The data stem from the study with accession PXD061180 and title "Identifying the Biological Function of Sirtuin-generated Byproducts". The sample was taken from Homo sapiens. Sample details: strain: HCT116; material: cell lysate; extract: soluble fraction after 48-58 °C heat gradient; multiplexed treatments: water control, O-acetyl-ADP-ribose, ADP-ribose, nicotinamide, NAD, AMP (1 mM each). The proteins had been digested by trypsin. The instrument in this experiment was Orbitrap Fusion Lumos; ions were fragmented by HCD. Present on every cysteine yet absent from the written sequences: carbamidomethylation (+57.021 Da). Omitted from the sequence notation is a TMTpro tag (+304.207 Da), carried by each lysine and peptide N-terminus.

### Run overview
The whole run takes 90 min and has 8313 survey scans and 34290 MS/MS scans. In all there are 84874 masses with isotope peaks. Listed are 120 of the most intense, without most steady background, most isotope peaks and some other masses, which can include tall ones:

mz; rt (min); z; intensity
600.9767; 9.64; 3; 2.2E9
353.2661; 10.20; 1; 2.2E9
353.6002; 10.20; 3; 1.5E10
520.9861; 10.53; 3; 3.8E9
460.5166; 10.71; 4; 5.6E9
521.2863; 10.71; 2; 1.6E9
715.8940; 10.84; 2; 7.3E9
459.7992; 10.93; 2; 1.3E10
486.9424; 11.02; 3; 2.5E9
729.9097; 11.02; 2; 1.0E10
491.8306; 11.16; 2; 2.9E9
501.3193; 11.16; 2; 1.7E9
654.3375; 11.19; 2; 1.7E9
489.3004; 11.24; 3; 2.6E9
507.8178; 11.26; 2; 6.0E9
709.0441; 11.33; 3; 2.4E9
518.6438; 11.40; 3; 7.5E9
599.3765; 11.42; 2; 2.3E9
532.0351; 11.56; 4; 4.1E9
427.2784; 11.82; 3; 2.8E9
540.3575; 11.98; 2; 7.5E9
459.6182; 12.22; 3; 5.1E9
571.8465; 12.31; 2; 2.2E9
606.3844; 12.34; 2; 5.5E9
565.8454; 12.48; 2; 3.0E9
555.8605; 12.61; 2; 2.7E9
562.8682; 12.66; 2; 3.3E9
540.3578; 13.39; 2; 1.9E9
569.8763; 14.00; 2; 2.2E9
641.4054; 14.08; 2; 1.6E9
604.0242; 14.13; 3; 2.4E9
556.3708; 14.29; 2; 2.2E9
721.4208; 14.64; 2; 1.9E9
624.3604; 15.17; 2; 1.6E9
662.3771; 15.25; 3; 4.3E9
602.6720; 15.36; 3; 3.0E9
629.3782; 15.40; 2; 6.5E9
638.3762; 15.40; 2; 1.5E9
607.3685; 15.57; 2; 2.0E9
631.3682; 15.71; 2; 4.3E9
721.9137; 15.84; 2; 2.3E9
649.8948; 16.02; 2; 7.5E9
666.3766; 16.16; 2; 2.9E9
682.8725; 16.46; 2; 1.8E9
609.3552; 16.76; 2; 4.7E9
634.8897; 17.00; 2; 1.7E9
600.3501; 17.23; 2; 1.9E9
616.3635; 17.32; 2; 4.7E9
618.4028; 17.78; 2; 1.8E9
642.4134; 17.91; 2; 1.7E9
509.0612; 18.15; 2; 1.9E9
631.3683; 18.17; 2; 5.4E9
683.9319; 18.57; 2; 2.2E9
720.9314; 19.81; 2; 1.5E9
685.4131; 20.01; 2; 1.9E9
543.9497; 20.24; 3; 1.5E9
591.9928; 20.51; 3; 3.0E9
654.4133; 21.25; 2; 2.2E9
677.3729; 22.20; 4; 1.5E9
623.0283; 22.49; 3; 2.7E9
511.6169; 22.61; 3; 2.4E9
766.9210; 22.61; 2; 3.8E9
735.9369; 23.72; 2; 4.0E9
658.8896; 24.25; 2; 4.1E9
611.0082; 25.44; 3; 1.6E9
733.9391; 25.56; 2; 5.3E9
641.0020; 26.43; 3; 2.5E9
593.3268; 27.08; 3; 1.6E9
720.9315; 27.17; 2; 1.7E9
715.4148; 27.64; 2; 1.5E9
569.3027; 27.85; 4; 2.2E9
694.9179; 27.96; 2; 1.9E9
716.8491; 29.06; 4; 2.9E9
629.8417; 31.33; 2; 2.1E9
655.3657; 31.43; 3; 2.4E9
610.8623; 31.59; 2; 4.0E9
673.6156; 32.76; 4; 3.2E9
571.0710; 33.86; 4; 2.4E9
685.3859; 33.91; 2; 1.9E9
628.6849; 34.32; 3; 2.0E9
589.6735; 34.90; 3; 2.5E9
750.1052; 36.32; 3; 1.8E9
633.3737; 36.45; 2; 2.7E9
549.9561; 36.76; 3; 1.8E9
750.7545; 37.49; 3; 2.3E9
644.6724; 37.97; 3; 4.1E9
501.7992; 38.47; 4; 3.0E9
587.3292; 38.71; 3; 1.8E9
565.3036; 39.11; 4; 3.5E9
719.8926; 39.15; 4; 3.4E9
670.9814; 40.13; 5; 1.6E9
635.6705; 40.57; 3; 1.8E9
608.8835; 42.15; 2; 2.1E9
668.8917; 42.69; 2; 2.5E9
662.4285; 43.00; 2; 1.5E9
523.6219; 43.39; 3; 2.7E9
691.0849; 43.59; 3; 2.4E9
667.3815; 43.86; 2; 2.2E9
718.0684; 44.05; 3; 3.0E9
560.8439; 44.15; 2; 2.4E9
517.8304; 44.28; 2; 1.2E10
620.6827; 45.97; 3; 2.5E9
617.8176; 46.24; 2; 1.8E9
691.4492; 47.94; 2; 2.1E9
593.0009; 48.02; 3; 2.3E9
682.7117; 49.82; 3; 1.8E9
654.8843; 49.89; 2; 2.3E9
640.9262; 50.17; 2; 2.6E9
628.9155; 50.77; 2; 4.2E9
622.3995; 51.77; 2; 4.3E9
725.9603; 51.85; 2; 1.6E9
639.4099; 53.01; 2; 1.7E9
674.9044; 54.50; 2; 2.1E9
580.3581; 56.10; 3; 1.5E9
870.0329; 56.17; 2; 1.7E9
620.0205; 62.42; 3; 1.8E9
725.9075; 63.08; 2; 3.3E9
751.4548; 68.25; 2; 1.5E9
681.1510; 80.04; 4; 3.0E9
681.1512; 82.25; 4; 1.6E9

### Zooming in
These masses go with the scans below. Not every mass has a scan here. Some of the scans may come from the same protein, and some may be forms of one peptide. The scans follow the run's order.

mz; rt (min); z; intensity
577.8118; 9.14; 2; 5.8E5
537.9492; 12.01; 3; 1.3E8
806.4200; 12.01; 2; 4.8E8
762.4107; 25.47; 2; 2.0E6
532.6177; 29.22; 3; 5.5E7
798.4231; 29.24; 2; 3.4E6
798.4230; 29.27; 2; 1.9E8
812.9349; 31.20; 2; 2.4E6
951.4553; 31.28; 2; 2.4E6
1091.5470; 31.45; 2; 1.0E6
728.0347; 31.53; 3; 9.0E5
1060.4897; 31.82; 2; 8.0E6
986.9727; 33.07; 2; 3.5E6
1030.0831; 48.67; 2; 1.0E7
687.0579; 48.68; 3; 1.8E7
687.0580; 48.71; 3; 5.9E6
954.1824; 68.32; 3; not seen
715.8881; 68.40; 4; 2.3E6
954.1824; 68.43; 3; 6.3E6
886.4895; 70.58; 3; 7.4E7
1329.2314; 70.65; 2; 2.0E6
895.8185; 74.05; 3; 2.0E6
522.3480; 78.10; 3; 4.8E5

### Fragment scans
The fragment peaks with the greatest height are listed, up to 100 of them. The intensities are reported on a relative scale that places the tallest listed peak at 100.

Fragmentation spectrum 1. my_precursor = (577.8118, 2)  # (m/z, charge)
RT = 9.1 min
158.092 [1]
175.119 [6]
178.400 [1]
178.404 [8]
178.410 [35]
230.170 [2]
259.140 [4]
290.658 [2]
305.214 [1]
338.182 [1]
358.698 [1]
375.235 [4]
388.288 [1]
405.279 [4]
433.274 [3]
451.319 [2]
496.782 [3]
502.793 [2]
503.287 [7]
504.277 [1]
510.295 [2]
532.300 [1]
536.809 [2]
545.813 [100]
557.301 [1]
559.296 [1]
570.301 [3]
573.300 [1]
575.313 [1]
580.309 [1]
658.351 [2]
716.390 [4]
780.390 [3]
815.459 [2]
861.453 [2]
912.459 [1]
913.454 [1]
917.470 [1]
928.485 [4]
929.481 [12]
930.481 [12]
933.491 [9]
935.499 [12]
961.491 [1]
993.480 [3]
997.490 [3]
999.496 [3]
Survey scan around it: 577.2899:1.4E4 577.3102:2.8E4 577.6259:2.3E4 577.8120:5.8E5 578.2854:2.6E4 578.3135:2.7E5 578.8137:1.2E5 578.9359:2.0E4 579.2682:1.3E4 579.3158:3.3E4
First choice: QM[Oxidation]AEVTR 0.80; alternatively none of these 0.20
Explained peaks: 545.813 = parent-CH4SO++ | 175.119 = y1 | 716.390 = b4-CH4SO | 405.279 = a1 | 375.235 = y3 | 259.140 = y2-NH3 | 433.274 = b1 | 780.390 = b4 | 658.351 = y6-CH4SO | 815.459 = b5-CH4SO | 861.453 = b5-H2O | 305.214 = intact tag | 557.301 = y5-H2O | 580.309 = b2 | 158.092 = y1-NH3 | 575.313 = y5 | 504.277 = y4

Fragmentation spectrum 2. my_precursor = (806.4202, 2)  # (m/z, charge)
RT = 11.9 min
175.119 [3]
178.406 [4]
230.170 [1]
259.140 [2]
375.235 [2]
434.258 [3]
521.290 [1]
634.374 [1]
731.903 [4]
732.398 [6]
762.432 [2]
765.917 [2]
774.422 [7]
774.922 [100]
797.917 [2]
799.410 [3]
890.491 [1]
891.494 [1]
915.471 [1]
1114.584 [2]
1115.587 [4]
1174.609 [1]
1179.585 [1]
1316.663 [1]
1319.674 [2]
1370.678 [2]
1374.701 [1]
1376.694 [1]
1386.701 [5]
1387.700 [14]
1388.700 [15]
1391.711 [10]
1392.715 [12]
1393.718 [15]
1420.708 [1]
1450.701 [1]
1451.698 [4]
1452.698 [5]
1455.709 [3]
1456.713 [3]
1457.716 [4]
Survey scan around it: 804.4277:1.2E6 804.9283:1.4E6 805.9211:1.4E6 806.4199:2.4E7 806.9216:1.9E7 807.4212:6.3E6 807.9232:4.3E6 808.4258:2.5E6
First choice: ESLQQM[Oxidation]AEVTR 0.90
Explained peaks: 774.422 = parent-CH4SO++ | 434.258 = b1 | 175.119 = y1 | 762.432 = b4 | 375.235 = y3 | 259.140 = y2-NH3 | 1114.584 = y10-CH4SO | 634.374 = b3 | 891.494 = b5 isotope | 890.491 = b5 | 521.290 = b2 | 1420.708 = b10-NH3

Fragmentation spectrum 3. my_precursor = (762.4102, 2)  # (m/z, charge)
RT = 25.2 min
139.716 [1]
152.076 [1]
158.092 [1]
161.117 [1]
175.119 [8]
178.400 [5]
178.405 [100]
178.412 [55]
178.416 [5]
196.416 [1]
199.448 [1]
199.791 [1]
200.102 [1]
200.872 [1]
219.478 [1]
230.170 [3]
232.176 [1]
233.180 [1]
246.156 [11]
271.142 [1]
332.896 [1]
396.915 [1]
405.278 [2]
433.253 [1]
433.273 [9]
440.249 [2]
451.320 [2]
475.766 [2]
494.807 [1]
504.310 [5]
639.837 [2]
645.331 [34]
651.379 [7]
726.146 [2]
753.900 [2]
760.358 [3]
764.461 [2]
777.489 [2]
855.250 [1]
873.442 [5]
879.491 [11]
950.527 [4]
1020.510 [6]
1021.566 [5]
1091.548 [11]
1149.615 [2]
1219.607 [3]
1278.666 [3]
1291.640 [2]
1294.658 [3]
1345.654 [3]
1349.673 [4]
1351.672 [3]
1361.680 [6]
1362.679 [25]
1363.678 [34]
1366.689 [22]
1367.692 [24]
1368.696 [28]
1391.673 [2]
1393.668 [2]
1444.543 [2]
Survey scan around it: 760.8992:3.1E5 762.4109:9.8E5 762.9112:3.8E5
First choice: QAFIDAAQEAR 0.99
Explained peaks: 645.331 = y6 | 1091.548 = y10 | 879.491 = b5 | 246.156 = y2 | 433.273 = b1 | 175.119 = y1 | 651.379 = b3 | 1020.510 = y9 | 1021.566 = b7 | 504.310 = b2 | 873.442 = y8 | 950.527 = b6 | 760.358 = y7 | 1278.666 = b9 | 405.278 = a1 | 1149.615 = b8 | 764.461 = b4 | 753.900 = parent-NH3++ | 158.092 = y1-NH3 | 271.142 = int. AAQ

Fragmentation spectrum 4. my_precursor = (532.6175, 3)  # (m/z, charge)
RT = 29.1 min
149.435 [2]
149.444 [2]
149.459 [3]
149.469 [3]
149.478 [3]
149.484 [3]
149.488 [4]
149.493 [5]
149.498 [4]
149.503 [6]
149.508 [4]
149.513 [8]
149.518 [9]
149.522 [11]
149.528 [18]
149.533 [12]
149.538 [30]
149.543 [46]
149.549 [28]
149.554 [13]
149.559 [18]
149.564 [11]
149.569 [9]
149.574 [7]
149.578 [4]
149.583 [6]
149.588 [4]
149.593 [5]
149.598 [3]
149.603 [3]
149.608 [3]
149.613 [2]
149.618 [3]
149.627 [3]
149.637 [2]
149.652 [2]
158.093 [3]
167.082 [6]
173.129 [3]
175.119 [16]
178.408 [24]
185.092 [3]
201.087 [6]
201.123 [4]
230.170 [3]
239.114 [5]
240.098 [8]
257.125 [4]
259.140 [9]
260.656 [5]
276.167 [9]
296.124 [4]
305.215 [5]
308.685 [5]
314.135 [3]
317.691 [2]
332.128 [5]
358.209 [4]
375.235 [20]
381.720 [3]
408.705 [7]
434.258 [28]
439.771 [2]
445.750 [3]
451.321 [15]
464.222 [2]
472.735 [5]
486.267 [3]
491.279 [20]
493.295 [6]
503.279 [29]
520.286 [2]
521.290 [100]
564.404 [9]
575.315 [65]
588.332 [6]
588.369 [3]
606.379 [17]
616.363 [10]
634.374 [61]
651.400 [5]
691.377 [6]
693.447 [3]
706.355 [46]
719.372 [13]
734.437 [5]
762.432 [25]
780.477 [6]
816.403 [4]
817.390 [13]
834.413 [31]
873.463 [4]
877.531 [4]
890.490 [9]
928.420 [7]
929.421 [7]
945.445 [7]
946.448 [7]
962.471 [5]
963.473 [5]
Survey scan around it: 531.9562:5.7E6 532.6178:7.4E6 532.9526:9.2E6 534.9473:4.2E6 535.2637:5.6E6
Relative to scan 2, the neutral mass is about 16.00 Da lighter. Recurring here: that scan's b1, b2, b3, b4, b5, y1 and y3.
First choice: ESLQQMAEVTR 0.99
Explained peaks: 521.290 = b2 | 575.315 = y5 | 634.374 = b3 | 706.355 = y6 | 834.413 = y7 | 503.279 = b2-H2O | 434.258 = b1 | 762.432 = b4 | 375.235 = y3 | 606.379 = a3 | 175.119 = y1 | 817.390 = y7-NH3 | 616.363 = b3-H2O | 259.140 = y2-NH3 | 890.490 = b5 | 276.167 = y2 | 945.445 = y8-NH3 | 946.448 = y8-NH3 isotope | 408.705 = y7-H2O++ | 493.295 = a2 | 201.087 = int. AE | 963.473 = y8 isotope | 962.471 = y8 | 332.128 = int. MAE | 734.437 = a4 | 472.735 = y8-H2O++ | 305.215 = intact tag | 816.403 = y7-H2O | 257.125 = int. QQ | 358.209 = y3-NH3 | 873.463 = b5-NH3 | 201.123 = int. SL | 486.267 = y4-H2O | 173.129 = int. SL-CO | 158.093 = y1-NH3
Probably mixed in: GEPMPSELK (3+), giving 451.321 = y1 | 491.279 = b2 | 564.404 = y2 | 588.332 = b3 | 693.447 = y3 | 719.372 = b4 | 780.477 = y4 | 877.531 = y5

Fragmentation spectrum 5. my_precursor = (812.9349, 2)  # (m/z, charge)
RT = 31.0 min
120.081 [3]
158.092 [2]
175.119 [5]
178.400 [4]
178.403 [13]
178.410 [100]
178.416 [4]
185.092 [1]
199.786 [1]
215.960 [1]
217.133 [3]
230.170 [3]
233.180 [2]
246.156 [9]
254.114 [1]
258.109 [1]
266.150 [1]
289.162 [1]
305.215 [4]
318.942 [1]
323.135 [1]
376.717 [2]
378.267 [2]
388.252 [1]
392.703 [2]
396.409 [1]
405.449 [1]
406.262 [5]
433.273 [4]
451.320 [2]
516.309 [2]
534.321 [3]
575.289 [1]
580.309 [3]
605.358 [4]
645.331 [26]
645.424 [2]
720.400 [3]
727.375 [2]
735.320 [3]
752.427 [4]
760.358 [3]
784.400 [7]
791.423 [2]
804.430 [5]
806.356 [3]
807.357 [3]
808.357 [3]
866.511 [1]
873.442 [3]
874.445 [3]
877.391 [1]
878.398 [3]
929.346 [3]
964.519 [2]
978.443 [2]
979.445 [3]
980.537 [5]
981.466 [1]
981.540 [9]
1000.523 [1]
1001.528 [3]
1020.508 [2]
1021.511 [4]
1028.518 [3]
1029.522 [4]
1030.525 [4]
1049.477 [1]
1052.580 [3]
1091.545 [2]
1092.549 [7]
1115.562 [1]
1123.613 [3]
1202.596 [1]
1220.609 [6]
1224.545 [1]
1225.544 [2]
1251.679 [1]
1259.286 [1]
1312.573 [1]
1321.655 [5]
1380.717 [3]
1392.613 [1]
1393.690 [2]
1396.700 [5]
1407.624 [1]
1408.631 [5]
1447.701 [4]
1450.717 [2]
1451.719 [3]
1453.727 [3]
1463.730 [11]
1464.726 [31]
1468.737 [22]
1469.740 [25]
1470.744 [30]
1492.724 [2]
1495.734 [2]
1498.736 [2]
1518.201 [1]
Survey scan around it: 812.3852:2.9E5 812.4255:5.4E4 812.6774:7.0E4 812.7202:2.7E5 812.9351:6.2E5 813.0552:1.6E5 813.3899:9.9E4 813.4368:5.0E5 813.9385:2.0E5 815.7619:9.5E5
Against scan 3, the neutral mass is about 101.05 Da heavier. Shared peaks include scan 3's y1, y2, y6, y7, y8, y9 and y10. Shifted by that mass: scan 3's b1 to 534.321 (b2 here), b2 to 605.358 (b3 here), b3 to 752.427 (b4 here), b5 to 980.537 (b6 here).
First choice: TQAFIDAAQEAR 0.99
Explained peaks: 645.331 = y6 | 246.156 = y2 | 980.537 = b6 | 175.119 = y1 | 406.262 = b1 | 752.427 = b4 | 605.358 = b3 | 305.215 = intact tag | 534.321 = b2 | 760.358 = y7 | 120.081 = imm(F) | 873.442 = y8 | 516.309 = b2-H2O | 1091.545 = y10 | 1020.508 = y9 | 378.267 = a1 | 158.092 = y1-NH3

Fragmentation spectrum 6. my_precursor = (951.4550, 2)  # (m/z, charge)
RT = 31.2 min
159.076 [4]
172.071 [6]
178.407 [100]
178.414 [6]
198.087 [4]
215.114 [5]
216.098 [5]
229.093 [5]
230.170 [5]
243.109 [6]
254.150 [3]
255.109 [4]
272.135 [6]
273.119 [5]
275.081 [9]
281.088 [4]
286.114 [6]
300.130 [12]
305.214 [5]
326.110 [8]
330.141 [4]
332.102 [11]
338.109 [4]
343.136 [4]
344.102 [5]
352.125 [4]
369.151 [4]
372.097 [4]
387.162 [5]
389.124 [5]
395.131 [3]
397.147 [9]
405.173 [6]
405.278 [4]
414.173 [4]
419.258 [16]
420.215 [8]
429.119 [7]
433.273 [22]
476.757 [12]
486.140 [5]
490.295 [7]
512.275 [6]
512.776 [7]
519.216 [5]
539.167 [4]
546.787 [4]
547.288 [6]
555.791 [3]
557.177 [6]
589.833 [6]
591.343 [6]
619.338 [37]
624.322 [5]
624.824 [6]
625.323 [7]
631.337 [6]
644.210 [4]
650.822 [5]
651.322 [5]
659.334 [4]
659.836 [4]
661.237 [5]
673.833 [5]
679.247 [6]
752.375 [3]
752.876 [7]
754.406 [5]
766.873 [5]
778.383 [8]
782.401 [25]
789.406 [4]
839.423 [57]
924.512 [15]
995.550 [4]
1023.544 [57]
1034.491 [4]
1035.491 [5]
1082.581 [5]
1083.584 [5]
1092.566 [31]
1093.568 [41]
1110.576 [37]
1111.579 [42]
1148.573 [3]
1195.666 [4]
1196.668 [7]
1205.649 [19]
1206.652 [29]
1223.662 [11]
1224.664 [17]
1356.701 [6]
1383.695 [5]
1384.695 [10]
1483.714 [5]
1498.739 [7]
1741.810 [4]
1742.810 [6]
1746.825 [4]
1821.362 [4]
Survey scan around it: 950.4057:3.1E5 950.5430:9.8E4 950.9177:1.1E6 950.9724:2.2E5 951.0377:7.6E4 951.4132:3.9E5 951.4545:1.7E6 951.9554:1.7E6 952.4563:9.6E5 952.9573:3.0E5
First choice: QGEYGLASICNGGGGAS 0.99
Explained peaks: 839.423 = b5 | 1023.544 = b7 | 1111.579 = b8 isotope | 1093.568 = b8-H2O isotope | 619.338 = b3 | 1110.576 = b8 | 1092.566 = b8-H2O | 782.401 = b4 | 433.273 = b1 | 1205.649 = b9-H2O | 1223.662 = b9 | 332.102 = int. CNG | 275.081 = int. CN | 490.295 = b2 | 172.071 = int. NG | 405.173 = y6 | 591.343 = a3 | 243.109 = int. GGGA | 679.247 = y8 | 286.114 = int. NGGG | 387.162 = y6-H2O | 1083.584 = a8 isotope | 1383.695 = b10 | 754.406 = a4 | 389.124 = int. CNGG | 661.237 = y8-H2O | 216.098 = y3-H2O | 229.093 = int. NGG | 305.214 = intact tag | 519.216 = y7 | 1082.581 = a8 | 273.119 = y4-H2O | 1195.666 = a9 | 159.076 = y2-H2O | 405.278 = a1 | 995.550 = a7 | 330.141 = y5-H2O

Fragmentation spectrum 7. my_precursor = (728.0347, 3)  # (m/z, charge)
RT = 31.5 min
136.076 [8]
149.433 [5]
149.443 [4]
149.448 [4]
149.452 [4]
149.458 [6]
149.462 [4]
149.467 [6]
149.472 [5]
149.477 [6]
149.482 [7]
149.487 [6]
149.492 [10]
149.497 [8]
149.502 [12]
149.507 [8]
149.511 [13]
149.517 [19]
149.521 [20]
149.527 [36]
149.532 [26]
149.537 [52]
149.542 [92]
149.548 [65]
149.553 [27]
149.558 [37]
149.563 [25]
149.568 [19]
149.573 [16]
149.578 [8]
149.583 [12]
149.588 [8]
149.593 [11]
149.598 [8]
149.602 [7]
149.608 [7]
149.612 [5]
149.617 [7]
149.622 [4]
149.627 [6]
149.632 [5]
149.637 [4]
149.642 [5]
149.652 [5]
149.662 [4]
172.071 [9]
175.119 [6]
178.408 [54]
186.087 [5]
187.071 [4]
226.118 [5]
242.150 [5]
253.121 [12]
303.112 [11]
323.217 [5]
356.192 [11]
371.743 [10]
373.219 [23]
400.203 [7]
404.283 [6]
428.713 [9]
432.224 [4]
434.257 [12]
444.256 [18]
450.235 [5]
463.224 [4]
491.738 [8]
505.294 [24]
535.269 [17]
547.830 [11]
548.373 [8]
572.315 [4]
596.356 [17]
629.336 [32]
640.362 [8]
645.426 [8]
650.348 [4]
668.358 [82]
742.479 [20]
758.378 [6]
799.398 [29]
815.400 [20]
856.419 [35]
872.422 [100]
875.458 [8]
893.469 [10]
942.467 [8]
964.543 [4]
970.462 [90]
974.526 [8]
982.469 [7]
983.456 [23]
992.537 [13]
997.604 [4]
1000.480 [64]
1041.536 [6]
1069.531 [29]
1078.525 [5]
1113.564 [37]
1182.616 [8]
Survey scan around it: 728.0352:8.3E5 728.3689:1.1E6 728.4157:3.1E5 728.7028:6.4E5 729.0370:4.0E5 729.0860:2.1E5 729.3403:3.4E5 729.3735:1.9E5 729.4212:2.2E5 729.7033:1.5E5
First choice: EAYMGNVLQGGEGQAPTR 0.99
Explained peaks: 872.422 = y9 | 970.462 = b6 | 668.358 = b3 | 1000.480 = y10 | 1113.564 = y11 | 856.419 = b5 | 629.336 = y6 | 799.398 = b4 | 1069.531 = b7 | 505.294 = b2 | 983.456 = y10-NH3 | 373.219 = y3 | 815.400 = y8 | 444.256 = y4 | 434.257 = b1 | 356.192 = y3-NH3 | 303.112 = int. MGN | 172.071 = int. GN | 1182.616 = b8 | 136.076 = imm(Y) | 491.738 = y10-H2O++ | 942.467 = a6 | 640.362 = a3 | 982.469 = y10-H2O | 758.378 = y7 | 175.119 = y1 | 1041.536 = a7 | 186.087 = int. QG | 242.150 = int. LQ | 187.071 = int. GE | 650.348 = b3-H2O | 572.315 = y5

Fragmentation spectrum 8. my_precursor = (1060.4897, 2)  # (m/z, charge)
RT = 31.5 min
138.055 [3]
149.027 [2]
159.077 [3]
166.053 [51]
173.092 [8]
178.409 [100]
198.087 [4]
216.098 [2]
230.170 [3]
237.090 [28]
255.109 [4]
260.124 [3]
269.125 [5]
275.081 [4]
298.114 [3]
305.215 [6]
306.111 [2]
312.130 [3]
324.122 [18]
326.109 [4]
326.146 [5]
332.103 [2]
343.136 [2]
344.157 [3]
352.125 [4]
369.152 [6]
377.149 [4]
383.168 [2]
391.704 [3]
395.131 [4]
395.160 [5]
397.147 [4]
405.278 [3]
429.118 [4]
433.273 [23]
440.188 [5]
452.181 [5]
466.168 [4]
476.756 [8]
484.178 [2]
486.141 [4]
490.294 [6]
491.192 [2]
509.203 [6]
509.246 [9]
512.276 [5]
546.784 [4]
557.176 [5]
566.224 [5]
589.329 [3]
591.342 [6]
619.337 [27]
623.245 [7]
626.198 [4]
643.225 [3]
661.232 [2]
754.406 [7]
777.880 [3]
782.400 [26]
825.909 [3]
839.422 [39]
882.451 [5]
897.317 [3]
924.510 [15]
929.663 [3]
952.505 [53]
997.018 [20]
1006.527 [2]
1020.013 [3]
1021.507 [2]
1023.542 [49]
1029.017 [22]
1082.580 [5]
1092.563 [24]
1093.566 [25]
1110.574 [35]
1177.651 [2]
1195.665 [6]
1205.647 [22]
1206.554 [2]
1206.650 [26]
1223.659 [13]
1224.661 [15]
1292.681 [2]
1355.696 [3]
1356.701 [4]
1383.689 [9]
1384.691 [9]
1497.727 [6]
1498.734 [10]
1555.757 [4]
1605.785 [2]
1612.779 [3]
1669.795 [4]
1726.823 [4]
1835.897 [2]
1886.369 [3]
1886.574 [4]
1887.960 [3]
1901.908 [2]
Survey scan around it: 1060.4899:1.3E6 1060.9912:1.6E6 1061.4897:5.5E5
Relative to scan 6, this peptide measures about 218.07 Da heavier. The peaks in common include scan 6's b2, b3, b4, b5, b7, b8, b9 and b10. Shifted by that mass: that scan's y6 to 623.245 (y8 here), y8 to 897.317 (y10 here).
First choice: QGEYGLASICNGGGGASAM[Oxidation] 0.99
Explained peaks: 952.505 = b6 | 166.053 = y1 | 1023.542 = b7 | 839.422 = b5 | 1110.574 = b8 | 237.090 = y2 | 619.337 = b3 | 782.400 = b4 | 1206.650 = b9-H2O isotope | 1093.566 = b8-H2O isotope | 1092.563 = b8-H2O | 433.273 = b1 | 1205.647 = b9-H2O | 324.122 = y3 | 1224.661 = b9 isotope | 924.510 = a6 | 1223.659 = b9 | 1498.734 = b11 isotope | 1384.691 = b10 isotope | 1383.689 = b10 | 173.092 = y2-CH4SO | 754.406 = a4 | 623.245 = y8 | 1195.665 = a9 | 591.342 = a3 | 509.203 = y6 | 490.294 = b2 | 305.215 = intact tag | 1497.727 = b11 | 566.224 = y7 | 395.160 = y4 | 1082.580 = a8 | 452.181 = y5 | 1356.701 = a10 isotope | 275.081 = int. CN | 198.087 = int. GAS-H2O | 377.149 = y4-H2O | 159.077 = int. AS | 405.278 = a1 | 1355.696 = a10 | 260.124 = y3-CH4SO | 897.317 = y10 | 216.098 = int. GAS | 306.111 = y3-H2O | 332.103 = int. CNG | 491.192 = y6-H2O

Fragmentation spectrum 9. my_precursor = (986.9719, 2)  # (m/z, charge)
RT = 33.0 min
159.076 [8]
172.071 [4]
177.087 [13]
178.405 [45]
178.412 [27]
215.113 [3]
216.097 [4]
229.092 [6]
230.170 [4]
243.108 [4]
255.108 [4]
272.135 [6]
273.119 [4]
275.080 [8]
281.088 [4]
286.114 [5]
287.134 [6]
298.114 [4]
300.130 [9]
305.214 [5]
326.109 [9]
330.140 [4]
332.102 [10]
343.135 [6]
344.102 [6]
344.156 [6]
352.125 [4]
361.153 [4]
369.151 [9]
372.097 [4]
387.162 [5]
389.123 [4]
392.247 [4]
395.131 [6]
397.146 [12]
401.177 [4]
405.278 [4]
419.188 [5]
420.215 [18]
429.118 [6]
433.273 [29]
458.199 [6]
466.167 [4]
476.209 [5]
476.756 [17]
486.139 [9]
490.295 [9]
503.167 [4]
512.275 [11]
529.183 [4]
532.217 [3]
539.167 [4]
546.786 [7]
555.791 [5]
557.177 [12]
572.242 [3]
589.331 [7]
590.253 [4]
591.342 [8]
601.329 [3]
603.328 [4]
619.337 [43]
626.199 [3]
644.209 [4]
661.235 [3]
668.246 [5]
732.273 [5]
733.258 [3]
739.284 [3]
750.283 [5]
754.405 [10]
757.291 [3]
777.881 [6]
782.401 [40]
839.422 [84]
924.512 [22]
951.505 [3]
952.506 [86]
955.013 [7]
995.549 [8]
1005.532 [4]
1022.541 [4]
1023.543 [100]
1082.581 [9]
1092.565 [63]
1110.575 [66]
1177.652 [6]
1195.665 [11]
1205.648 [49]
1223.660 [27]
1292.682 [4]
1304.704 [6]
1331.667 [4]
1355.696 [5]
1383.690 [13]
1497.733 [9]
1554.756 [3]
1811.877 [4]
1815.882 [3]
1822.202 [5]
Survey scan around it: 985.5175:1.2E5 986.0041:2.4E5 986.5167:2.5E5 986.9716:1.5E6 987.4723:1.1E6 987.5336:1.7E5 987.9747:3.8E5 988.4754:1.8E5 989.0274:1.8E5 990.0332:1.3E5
Relative to scan 6, this peptide measures about 71.03 Da heavier. Shared peaks include that scan's b2, b3, b4, b5, b7, b8, b9 and b10. Moved by the same mass: scan 6's y6 to 476.209 (y7 here), y7 to 590.253 (y8 here), y8 to 750.283 (y9 here).
First choice: QGEYGLASICNGGGGASA 0.99
Explained peaks: 1023.543 = b7 | 952.506 = b6 | 839.422 = b5 | 1110.575 = b8 | 1092.565 = b8-H2O | 1205.648 = b9-H2O | 619.337 = b3 | 782.401 = b4 | 433.273 = b1 | 1223.660 = b9 | 924.512 = a6 | 1383.690 = b10 | 177.087 = y2 | 1195.665 = a9 | 332.102 = int. CNG | 754.405 = a4 | 1497.733 = b11 | 1082.581 = a8 | 490.295 = b2 | 275.080 = int. CN | 591.342 = a3 | 995.549 = a7 | 159.076 = y2-H2O | 458.199 = y7-H2O | 229.092 = int. NGG | 287.134 = y4-H2O | 344.156 = y5-H2O | 750.283 = y9 | 476.209 = y7 | 732.273 = y9-H2O | 305.214 = intact tag | 286.114 = int. NGGG | 1355.696 = a10 | 419.188 = y6 | 401.177 = y6-H2O | 243.108 = int. GGGA | 273.119 = int. GGAS | 389.123 = int. CNGG | 1005.532 = b7-H2O | 172.071 = int. NG | 216.097 = int. GAS | 590.253 = y8 | 405.278 = a1 | 361.153 = int. SIC | 572.242 = y8-H2O | 1554.756 = b12 | 601.329 = b3-H2O | 733.258 = y9-NH3

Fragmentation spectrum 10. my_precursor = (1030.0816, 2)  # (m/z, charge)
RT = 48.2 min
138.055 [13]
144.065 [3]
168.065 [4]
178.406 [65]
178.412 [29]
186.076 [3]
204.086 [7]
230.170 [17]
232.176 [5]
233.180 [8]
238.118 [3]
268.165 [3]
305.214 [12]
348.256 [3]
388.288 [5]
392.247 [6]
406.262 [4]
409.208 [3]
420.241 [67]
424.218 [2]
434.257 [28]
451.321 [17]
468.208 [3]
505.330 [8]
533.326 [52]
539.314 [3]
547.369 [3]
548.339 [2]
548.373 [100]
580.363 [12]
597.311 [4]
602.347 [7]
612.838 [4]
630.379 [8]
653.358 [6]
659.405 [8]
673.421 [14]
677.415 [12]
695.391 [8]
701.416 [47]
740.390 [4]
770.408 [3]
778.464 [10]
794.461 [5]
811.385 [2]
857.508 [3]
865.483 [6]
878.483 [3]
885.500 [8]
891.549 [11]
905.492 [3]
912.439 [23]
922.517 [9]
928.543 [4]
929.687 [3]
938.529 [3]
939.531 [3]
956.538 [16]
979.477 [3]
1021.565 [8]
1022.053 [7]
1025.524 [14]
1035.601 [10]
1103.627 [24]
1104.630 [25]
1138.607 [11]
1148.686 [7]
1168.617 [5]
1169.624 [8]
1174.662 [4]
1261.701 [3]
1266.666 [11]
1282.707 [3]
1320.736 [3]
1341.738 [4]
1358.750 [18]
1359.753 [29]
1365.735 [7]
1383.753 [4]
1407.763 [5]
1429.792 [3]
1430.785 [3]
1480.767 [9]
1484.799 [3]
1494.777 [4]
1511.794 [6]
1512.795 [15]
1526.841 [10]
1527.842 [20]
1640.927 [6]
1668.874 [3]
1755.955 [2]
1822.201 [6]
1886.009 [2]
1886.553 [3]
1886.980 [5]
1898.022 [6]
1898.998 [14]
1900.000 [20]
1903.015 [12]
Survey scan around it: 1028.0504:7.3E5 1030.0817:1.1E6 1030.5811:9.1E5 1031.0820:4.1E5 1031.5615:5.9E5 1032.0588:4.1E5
First choice: DLPAPSAPDLTEPK 0.99
Explained peaks: 548.373 = y2 | 420.241 = b1 | 533.326 = b2 | 701.416 = b4 | 1359.753 = y10 isotope | 1104.630 = y7 isotope | 1103.627 = y7 | 1358.750 = y10 | 451.321 = y1 | 956.538 = b7 | 673.421 = a4 | 677.415 = y3 | 305.214 = intact tag | 891.549 = y5 | 1526.841 = y12 | 778.464 = y4 | 659.405 = y3-H2O | 505.330 = a2 | 630.379 = b3 | 885.500 = b6 | 1021.565 = parent-NH3++ | 1511.794 = b12 | 392.247 = a1 | 1168.617 = b9 | 928.543 = a7 | 1174.662 = y8 | 1430.785 = y11 isotope | 939.531 = b7-H2O isotope | 938.529 = b7-H2O | 1261.701 = y9 | 1429.792 = y11 | 857.508 = a6 | 468.208 = int. PSAPD | 424.218 = int. PAPSA

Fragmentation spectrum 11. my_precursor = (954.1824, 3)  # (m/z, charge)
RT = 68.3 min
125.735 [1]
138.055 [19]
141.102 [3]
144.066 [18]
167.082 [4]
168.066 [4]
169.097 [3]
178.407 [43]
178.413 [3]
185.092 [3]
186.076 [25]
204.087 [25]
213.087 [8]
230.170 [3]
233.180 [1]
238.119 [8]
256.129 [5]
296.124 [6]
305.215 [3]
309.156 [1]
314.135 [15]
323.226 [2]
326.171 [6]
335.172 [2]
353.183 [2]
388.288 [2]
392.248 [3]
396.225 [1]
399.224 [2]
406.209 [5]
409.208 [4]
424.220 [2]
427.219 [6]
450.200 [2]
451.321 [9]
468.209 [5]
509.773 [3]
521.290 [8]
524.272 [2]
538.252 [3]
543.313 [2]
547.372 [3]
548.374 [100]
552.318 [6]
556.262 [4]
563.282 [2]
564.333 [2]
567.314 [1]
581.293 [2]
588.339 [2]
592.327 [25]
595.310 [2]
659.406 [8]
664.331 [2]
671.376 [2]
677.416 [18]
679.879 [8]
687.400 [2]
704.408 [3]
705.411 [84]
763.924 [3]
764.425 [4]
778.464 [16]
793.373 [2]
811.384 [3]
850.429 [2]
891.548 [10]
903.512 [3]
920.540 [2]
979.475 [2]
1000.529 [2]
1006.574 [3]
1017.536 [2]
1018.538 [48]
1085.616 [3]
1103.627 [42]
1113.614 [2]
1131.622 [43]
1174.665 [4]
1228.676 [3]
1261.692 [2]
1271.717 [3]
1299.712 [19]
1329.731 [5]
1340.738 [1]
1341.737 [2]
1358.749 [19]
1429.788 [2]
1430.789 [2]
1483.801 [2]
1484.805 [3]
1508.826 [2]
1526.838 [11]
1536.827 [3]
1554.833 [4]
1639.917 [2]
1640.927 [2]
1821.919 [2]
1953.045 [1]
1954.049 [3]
First choice: none found

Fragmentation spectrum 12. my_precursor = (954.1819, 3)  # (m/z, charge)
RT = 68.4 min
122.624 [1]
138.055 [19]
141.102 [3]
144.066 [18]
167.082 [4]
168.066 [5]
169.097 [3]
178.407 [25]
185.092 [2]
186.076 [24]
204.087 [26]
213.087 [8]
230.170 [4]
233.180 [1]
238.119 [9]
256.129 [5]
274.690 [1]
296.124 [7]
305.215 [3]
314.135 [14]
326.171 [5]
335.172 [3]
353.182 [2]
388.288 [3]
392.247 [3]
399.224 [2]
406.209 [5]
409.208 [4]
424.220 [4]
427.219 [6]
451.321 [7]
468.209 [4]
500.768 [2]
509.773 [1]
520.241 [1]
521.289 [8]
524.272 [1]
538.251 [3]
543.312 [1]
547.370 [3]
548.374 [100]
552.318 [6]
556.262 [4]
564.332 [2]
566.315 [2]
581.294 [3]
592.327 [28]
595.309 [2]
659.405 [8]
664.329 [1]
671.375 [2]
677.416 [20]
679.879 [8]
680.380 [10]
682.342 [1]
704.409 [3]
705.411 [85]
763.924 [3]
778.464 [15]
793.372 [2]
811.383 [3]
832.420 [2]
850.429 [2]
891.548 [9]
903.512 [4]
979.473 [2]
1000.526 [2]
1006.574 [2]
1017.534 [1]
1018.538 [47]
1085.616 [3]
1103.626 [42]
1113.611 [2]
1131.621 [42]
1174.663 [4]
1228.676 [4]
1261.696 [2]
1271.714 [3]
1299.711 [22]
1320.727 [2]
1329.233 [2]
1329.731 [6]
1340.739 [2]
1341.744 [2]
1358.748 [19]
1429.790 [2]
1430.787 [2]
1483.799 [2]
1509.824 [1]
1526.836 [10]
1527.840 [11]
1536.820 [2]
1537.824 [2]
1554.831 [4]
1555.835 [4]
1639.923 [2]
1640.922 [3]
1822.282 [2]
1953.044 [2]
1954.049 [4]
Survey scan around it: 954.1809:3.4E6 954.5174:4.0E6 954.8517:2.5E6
First choice: SEALPTDLPAPSAPDLTEPK plus O-linked sugar of composition HexNAc1 (+203.079 Da), site not determined 0.90
Explained peaks: 548.374 = y2 | 705.411 = b4 | 1018.538 = b7 | 1103.626 = y7 | 1131.621 = b8 | 592.327 = b3 | 204.087 = oxonium HexNAc | 186.076 = oxonium HexNAc-H2O | 1299.711 = b10 | 677.416 = y3 | 1358.748 = y10 | 138.055 = oxonium HexNAc fragment | 144.066 = oxonium HexNAc fragment | 778.464 = y4 | 314.135 = int. PTD | 1527.840 = y12 isotope | 1526.836 = y12 | 680.380 = y10++ isotope | 238.119 = int. APS-H2O | 891.548 = y5 | 521.289 = b2 | 659.405 = y3-H2O | 679.879 = y10++ | 213.087 = int. PD | 451.321 = y1 | 296.124 = int. PTD-H2O | 427.219 = int. LPTD | 552.318 = y7++ | 168.066 = oxonium HexNAc-2H2O | 256.129 = int. APS | 326.171 = int. DLP | 903.512 = b6 | 167.082 = int. PS-H2O | 1555.835 = b13 isotope | 1174.663 = y8 | 1228.676 = b9 | 468.209 = int. PSAPD | 1554.831 = b13 | 424.220 = int. PAPSA | 556.262 = int. PDLTE | 1954.049 = y16 isotope | 763.924 = y12++ | 141.102 = int. PA-CO | 1271.714 = a10 | 169.097 = int. PA | 392.247 = b1 | 1085.616 = y7-H2O | 581.294 = int. PSAPDL | 305.215 = intact tag | 1640.922 = y13 isotope | 185.092 = int. PS | 1000.526 = b7-H2O | 353.182 = int. PAPS | 1006.574 = y6 | 595.309 = int. PTDLPA | 564.332 = a3 | 1537.824 = b13-H2O isotope | 1483.799 = b12 | 1953.044 = y16 | 1261.696 = y9 | 1536.820 = b13-H2O | 1113.611 = b8-H2O | 1329.233 = Y0++ | 1430.787 = y11 isotope | 1429.790 = y11 | 1341.744 = y10-H2O isotope | 1639.923 = y13 | 1340.739 = y10-H2O | 1509.824 = y12-NH3 | 274.690 = y2++ | 543.312 = y7-H2O++ | 524.272 = int. PTDLP

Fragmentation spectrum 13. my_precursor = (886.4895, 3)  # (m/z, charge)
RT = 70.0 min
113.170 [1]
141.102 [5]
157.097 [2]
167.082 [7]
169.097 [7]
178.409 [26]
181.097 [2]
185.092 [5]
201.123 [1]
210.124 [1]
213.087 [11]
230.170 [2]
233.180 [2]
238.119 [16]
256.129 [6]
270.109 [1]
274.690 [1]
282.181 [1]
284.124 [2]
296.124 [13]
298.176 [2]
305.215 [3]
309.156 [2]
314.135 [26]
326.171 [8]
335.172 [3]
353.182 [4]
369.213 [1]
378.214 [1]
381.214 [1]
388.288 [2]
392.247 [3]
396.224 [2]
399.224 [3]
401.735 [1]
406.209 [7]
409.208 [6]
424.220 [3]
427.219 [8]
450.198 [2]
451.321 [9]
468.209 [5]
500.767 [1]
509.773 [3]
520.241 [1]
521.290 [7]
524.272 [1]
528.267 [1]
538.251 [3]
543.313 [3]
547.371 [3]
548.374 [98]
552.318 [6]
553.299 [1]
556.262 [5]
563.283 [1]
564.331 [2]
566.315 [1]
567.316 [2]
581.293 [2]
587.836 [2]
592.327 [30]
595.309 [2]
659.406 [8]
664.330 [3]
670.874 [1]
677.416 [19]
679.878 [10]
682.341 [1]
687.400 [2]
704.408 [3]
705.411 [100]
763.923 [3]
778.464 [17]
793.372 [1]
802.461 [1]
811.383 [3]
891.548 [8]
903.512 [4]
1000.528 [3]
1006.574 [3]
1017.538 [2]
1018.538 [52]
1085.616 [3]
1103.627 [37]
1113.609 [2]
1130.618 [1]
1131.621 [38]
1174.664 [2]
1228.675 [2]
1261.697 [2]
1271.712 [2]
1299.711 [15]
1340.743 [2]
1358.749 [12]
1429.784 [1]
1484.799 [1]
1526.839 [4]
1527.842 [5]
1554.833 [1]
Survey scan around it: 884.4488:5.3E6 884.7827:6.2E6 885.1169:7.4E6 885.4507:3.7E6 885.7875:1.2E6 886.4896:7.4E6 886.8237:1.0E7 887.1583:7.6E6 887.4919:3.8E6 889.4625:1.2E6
Relative to scan 10, this peptide measures about 598.30 Da heavier. The peaks in common include that scan's y4, y5, y7, y8, y9, y10, y11 and y12. Moved by the same mass: that scan's b1 to 1018.538 (b7 here), b2 to 1131.621 (b8 here), b3 to 1228.675 (b9 here), b4 to 1299.711 (b10 here), b7 to 1554.833 (b13 here).
First choice: SEALPTDLPAPSAPDLTEPK 0.99
Explained peaks: 705.411 = b4 | 548.374 = y2 | 1018.538 = b7 | 1131.621 = b8 | 1103.627 = y7 | 592.327 = b3 | 314.135 = int. PTD | 677.416 = y3 | 778.464 = y4 | 238.119 = int. APS-H2O | 1299.711 = b10 | 296.124 = int. PTD-H2O | 1358.749 = y10 | 213.087 = int. PD | 679.878 = y10++ | 451.321 = y1 | 659.406 = y3-H2O | 891.548 = y5 | 427.219 = int. LPTD | 326.171 = int. DLP | 167.082 = int. PS-H2O | 521.290 = b2 | 169.097 = int. PA | 552.318 = y7++ | 256.129 = int. APS | 185.092 = int. PS | 556.262 = int. PDLTE | 468.209 = int. PSAPD | 141.102 = int. PA-CO | 1527.842 = y12 isotope | 353.182 = int. PAPS | 903.512 = b6 | 1526.839 = y12 | 392.247 = b1 | 763.923 = y12++ | 424.220 = int. PAPSA | 1085.616 = y7-H2O | 1000.528 = b7-H2O | 1006.574 = y6 | 305.215 = intact tag | 543.313 = y7-H2O++ | 284.124 = int. APD | 1174.664 = y8 | 595.309 = int. PTDLPA | 1228.675 = b9 | 587.836 = y8++ | 581.293 = int. PSAPDL | 1271.712 = a10 | 1113.609 = b8-H2O | 687.400 = b4-H2O | 564.331 = a3 | 1261.697 = y9 | 157.097 = int. PS-CO | 1340.743 = y10-H2O | 282.181 = int. ALP | 670.874 = y10-H2O++ | 1554.833 = b13 | 1429.784 = y11 | 524.272 = int. PTDLP | 802.461 = b5 | 274.690 = y2++

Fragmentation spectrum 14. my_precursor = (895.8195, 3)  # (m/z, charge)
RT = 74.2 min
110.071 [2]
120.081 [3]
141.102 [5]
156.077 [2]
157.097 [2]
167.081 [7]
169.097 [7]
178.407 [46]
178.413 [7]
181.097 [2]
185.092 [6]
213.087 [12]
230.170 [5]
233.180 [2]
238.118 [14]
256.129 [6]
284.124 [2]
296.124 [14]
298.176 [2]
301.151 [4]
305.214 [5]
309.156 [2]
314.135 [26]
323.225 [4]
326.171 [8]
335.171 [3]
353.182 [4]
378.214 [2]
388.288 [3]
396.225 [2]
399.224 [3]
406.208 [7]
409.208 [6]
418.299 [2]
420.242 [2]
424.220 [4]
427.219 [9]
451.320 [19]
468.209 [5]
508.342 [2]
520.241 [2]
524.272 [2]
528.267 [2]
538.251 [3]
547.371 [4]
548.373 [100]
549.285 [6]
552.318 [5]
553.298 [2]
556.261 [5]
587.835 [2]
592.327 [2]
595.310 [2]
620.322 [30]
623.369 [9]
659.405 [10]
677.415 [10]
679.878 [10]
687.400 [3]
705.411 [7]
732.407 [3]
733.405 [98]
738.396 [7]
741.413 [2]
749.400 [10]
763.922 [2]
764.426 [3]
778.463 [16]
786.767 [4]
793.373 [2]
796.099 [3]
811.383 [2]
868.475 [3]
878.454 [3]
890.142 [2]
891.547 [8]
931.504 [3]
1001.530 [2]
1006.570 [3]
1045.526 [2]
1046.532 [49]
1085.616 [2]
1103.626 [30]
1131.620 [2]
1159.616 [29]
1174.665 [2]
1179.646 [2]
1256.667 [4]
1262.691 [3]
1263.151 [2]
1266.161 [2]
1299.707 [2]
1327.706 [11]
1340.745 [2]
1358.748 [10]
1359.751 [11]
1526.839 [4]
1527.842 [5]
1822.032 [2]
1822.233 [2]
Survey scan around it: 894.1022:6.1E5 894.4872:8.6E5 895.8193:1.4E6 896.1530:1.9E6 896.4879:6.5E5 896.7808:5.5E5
Relative to scan 13, this peptide measures about 27.99 Da heavier. Recurring here: that scan's y7, y7++, y8, y8++, y10, y10++, y12 and y12++. Moved by the same mass: scan 13's b1 to 420.242, b2 to 549.285, b3 to 620.322, b4 to 733.405, b6 to 931.504.
First choice: S[Formyl]EALPTDLPAPSAPDLTEPK 0.90
Explained peaks: 548.373 = y2 | 733.405 = b4 | 1046.532 = b7 | 1103.626 = y7 | 620.322 = b3 | 1159.616 = b8 | 314.135 = int. PTD | 451.320 = y1 | 778.463 = y4 | 238.118 = int. APS-H2O | 296.124 = int. PTD-H2O | 213.087 = int. PD | 1327.706 = b10 | 1359.751 = y10 isotope | 1358.748 = y10 | 659.405 = y3-H2O | 677.415 = y3 | 679.878 = y10++ | 427.219 = int. LPTD | 326.171 = int. DLP | 891.547 = y5 | 705.411 = a4 | 167.081 = int. PS-H2O | 169.097 = int. PA | 256.129 = int. APS | 549.285 = b2 | 185.092 = int. PS | 305.214 = intact tag | 552.318 = y7++ | 556.261 = int. PDLTE | 468.209 = int. PSAPD | 141.102 = int. PA-CO | 1527.842 = y12 isotope | 424.220 = int. PAPSA | 1526.839 = y12 | 353.182 = int. PAPS | 1256.667 = b9 | 1006.570 = y6 | 931.504 = b6 | 764.426 = y12++ isotope | 284.124 = int. APD | 524.272 = int. PTDLP | 1174.665 = y8 | 1131.620 = a8 | 890.142 = parent-NH3+++ | 595.310 = int. PTDLPA | 1085.616 = y7-H2O | 592.327 = a3 | 420.242 = b1 | 587.835 = y8++ | 763.922 = y12++ | 1299.707 = a10 | 1340.745 = y10-H2O | 157.097 = int. PS-CO

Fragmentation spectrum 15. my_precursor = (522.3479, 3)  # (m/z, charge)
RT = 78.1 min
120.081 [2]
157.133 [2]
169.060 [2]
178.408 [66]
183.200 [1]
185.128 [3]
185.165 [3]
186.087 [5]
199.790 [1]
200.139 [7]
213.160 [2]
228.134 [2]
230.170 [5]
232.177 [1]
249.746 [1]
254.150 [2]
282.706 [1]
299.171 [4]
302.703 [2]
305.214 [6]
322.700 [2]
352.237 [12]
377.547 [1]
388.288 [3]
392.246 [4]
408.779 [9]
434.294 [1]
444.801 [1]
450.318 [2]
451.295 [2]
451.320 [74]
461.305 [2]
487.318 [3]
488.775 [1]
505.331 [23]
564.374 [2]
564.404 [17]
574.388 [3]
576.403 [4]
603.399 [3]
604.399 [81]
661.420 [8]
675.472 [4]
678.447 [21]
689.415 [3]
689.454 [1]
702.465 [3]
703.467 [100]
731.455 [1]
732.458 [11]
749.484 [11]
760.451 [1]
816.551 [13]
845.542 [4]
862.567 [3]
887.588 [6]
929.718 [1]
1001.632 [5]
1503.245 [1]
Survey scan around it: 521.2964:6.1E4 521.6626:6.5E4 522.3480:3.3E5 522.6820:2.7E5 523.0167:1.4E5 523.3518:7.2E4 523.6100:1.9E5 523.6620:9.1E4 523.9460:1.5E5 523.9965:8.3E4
First choice: SLVVLANIK 0.99
Explained peaks: 703.467 = b4 | 604.399 = b3 | 451.320 = y1 | 505.331 = b2 | 678.447 = y3 | 564.404 = y2 | 816.551 = b5 | 732.458 = y4-NH3 | 749.484 = y4 | 661.420 = y3-NH3 | 200.139 = int. NI-CO | 887.588 = b6 | 305.214 = intact tag | 186.087 = int. AN | 1001.632 = b7 | 392.246 = b1 | 845.542 = y5-NH3 | 299.171 = int. LAN | 576.403 = a3 | 675.472 = a4 | 185.165 = int. LV-CO | 487.318 = b2-H2O | 185.128 = int. LA | 862.567 = y5 | 213.160 = int. LV | 228.134 = int. NI | 157.133 = int. LA-CO | 282.706 = y2++ | 434.294 = y1-NH3

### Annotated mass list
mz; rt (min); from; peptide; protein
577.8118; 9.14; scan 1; QM[Oxidation]AEVTR (uncertain); PRKCSH, if the peptide is right
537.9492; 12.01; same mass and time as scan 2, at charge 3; ESLQQM[Oxidation]AEVTR; PRKCSH
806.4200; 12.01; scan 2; ESLQQM[Oxidation]AEVTR; PRKCSH
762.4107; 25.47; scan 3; QAFIDAAQEAR; PRKCSH
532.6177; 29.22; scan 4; ESLQQMAEVTR; PRKCSH
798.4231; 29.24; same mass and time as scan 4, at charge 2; ESLQQMAEVTR; PRKCSH
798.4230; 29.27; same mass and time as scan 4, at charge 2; ESLQQMAEVTR; PRKCSH
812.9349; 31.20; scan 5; TQAFIDAAQEAR; PRKCSH
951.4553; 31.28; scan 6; QGEYGLASICNGGGGAS; ACAT1
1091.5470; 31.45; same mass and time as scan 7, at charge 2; EAYMGNVLQGGEGQAPTR; ACAT1
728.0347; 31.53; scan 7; EAYMGNVLQGGEGQAPTR; ACAT1
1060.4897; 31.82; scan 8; QGEYGLASICNGGGGASAM[Oxidation]; ACAT1
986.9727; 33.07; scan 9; QGEYGLASICNGGGGASA; ACAT1
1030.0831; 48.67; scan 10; DLPAPSAPDLTEPK; PRKCSH
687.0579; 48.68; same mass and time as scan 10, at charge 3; DLPAPSAPDLTEPK; PRKCSH
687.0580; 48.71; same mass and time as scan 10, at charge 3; DLPAPSAPDLTEPK; PRKCSH
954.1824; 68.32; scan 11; unassigned; -
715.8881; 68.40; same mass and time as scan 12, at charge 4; SEALPTDLPAPSAPDLTEPK plus O-linked sugar of composition HexNAc1 (+203.079 Da), site not determined; PRKCSH
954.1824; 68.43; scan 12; SEALPTDLPAPSAPDLTEPK plus O-linked sugar of composition HexNAc1 (+203.079 Da), site not determined; PRKCSH
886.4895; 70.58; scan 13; SEALPTDLPAPSAPDLTEPK; PRKCSH
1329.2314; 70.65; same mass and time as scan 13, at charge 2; SEALPTDLPAPSAPDLTEPK; PRKCSH
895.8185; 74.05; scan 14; S[Formyl]EALPTDLPAPSAPDLTEPK; PRKCSH
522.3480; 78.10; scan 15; SLVVLANIK; ACAT1

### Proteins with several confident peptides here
- Scans 2, 3, 4, 5, 10, 12, 13 and 14: 5 peptides of Glucosidase 2 subunit beta (PRKCSH, P14314). These scans cover residues 125-135, 282-301 and 363-374 of its 528 residues. Scan 1 may belong here too.
- Scans 6, 7, 8, 9 and 15: 5 peptides of Acetyl-CoA acetyltransferase, mitochondrial (ACAT1, P24752). These scans cover residues 88-105, 357-365 and 404-422 of its 427 residues.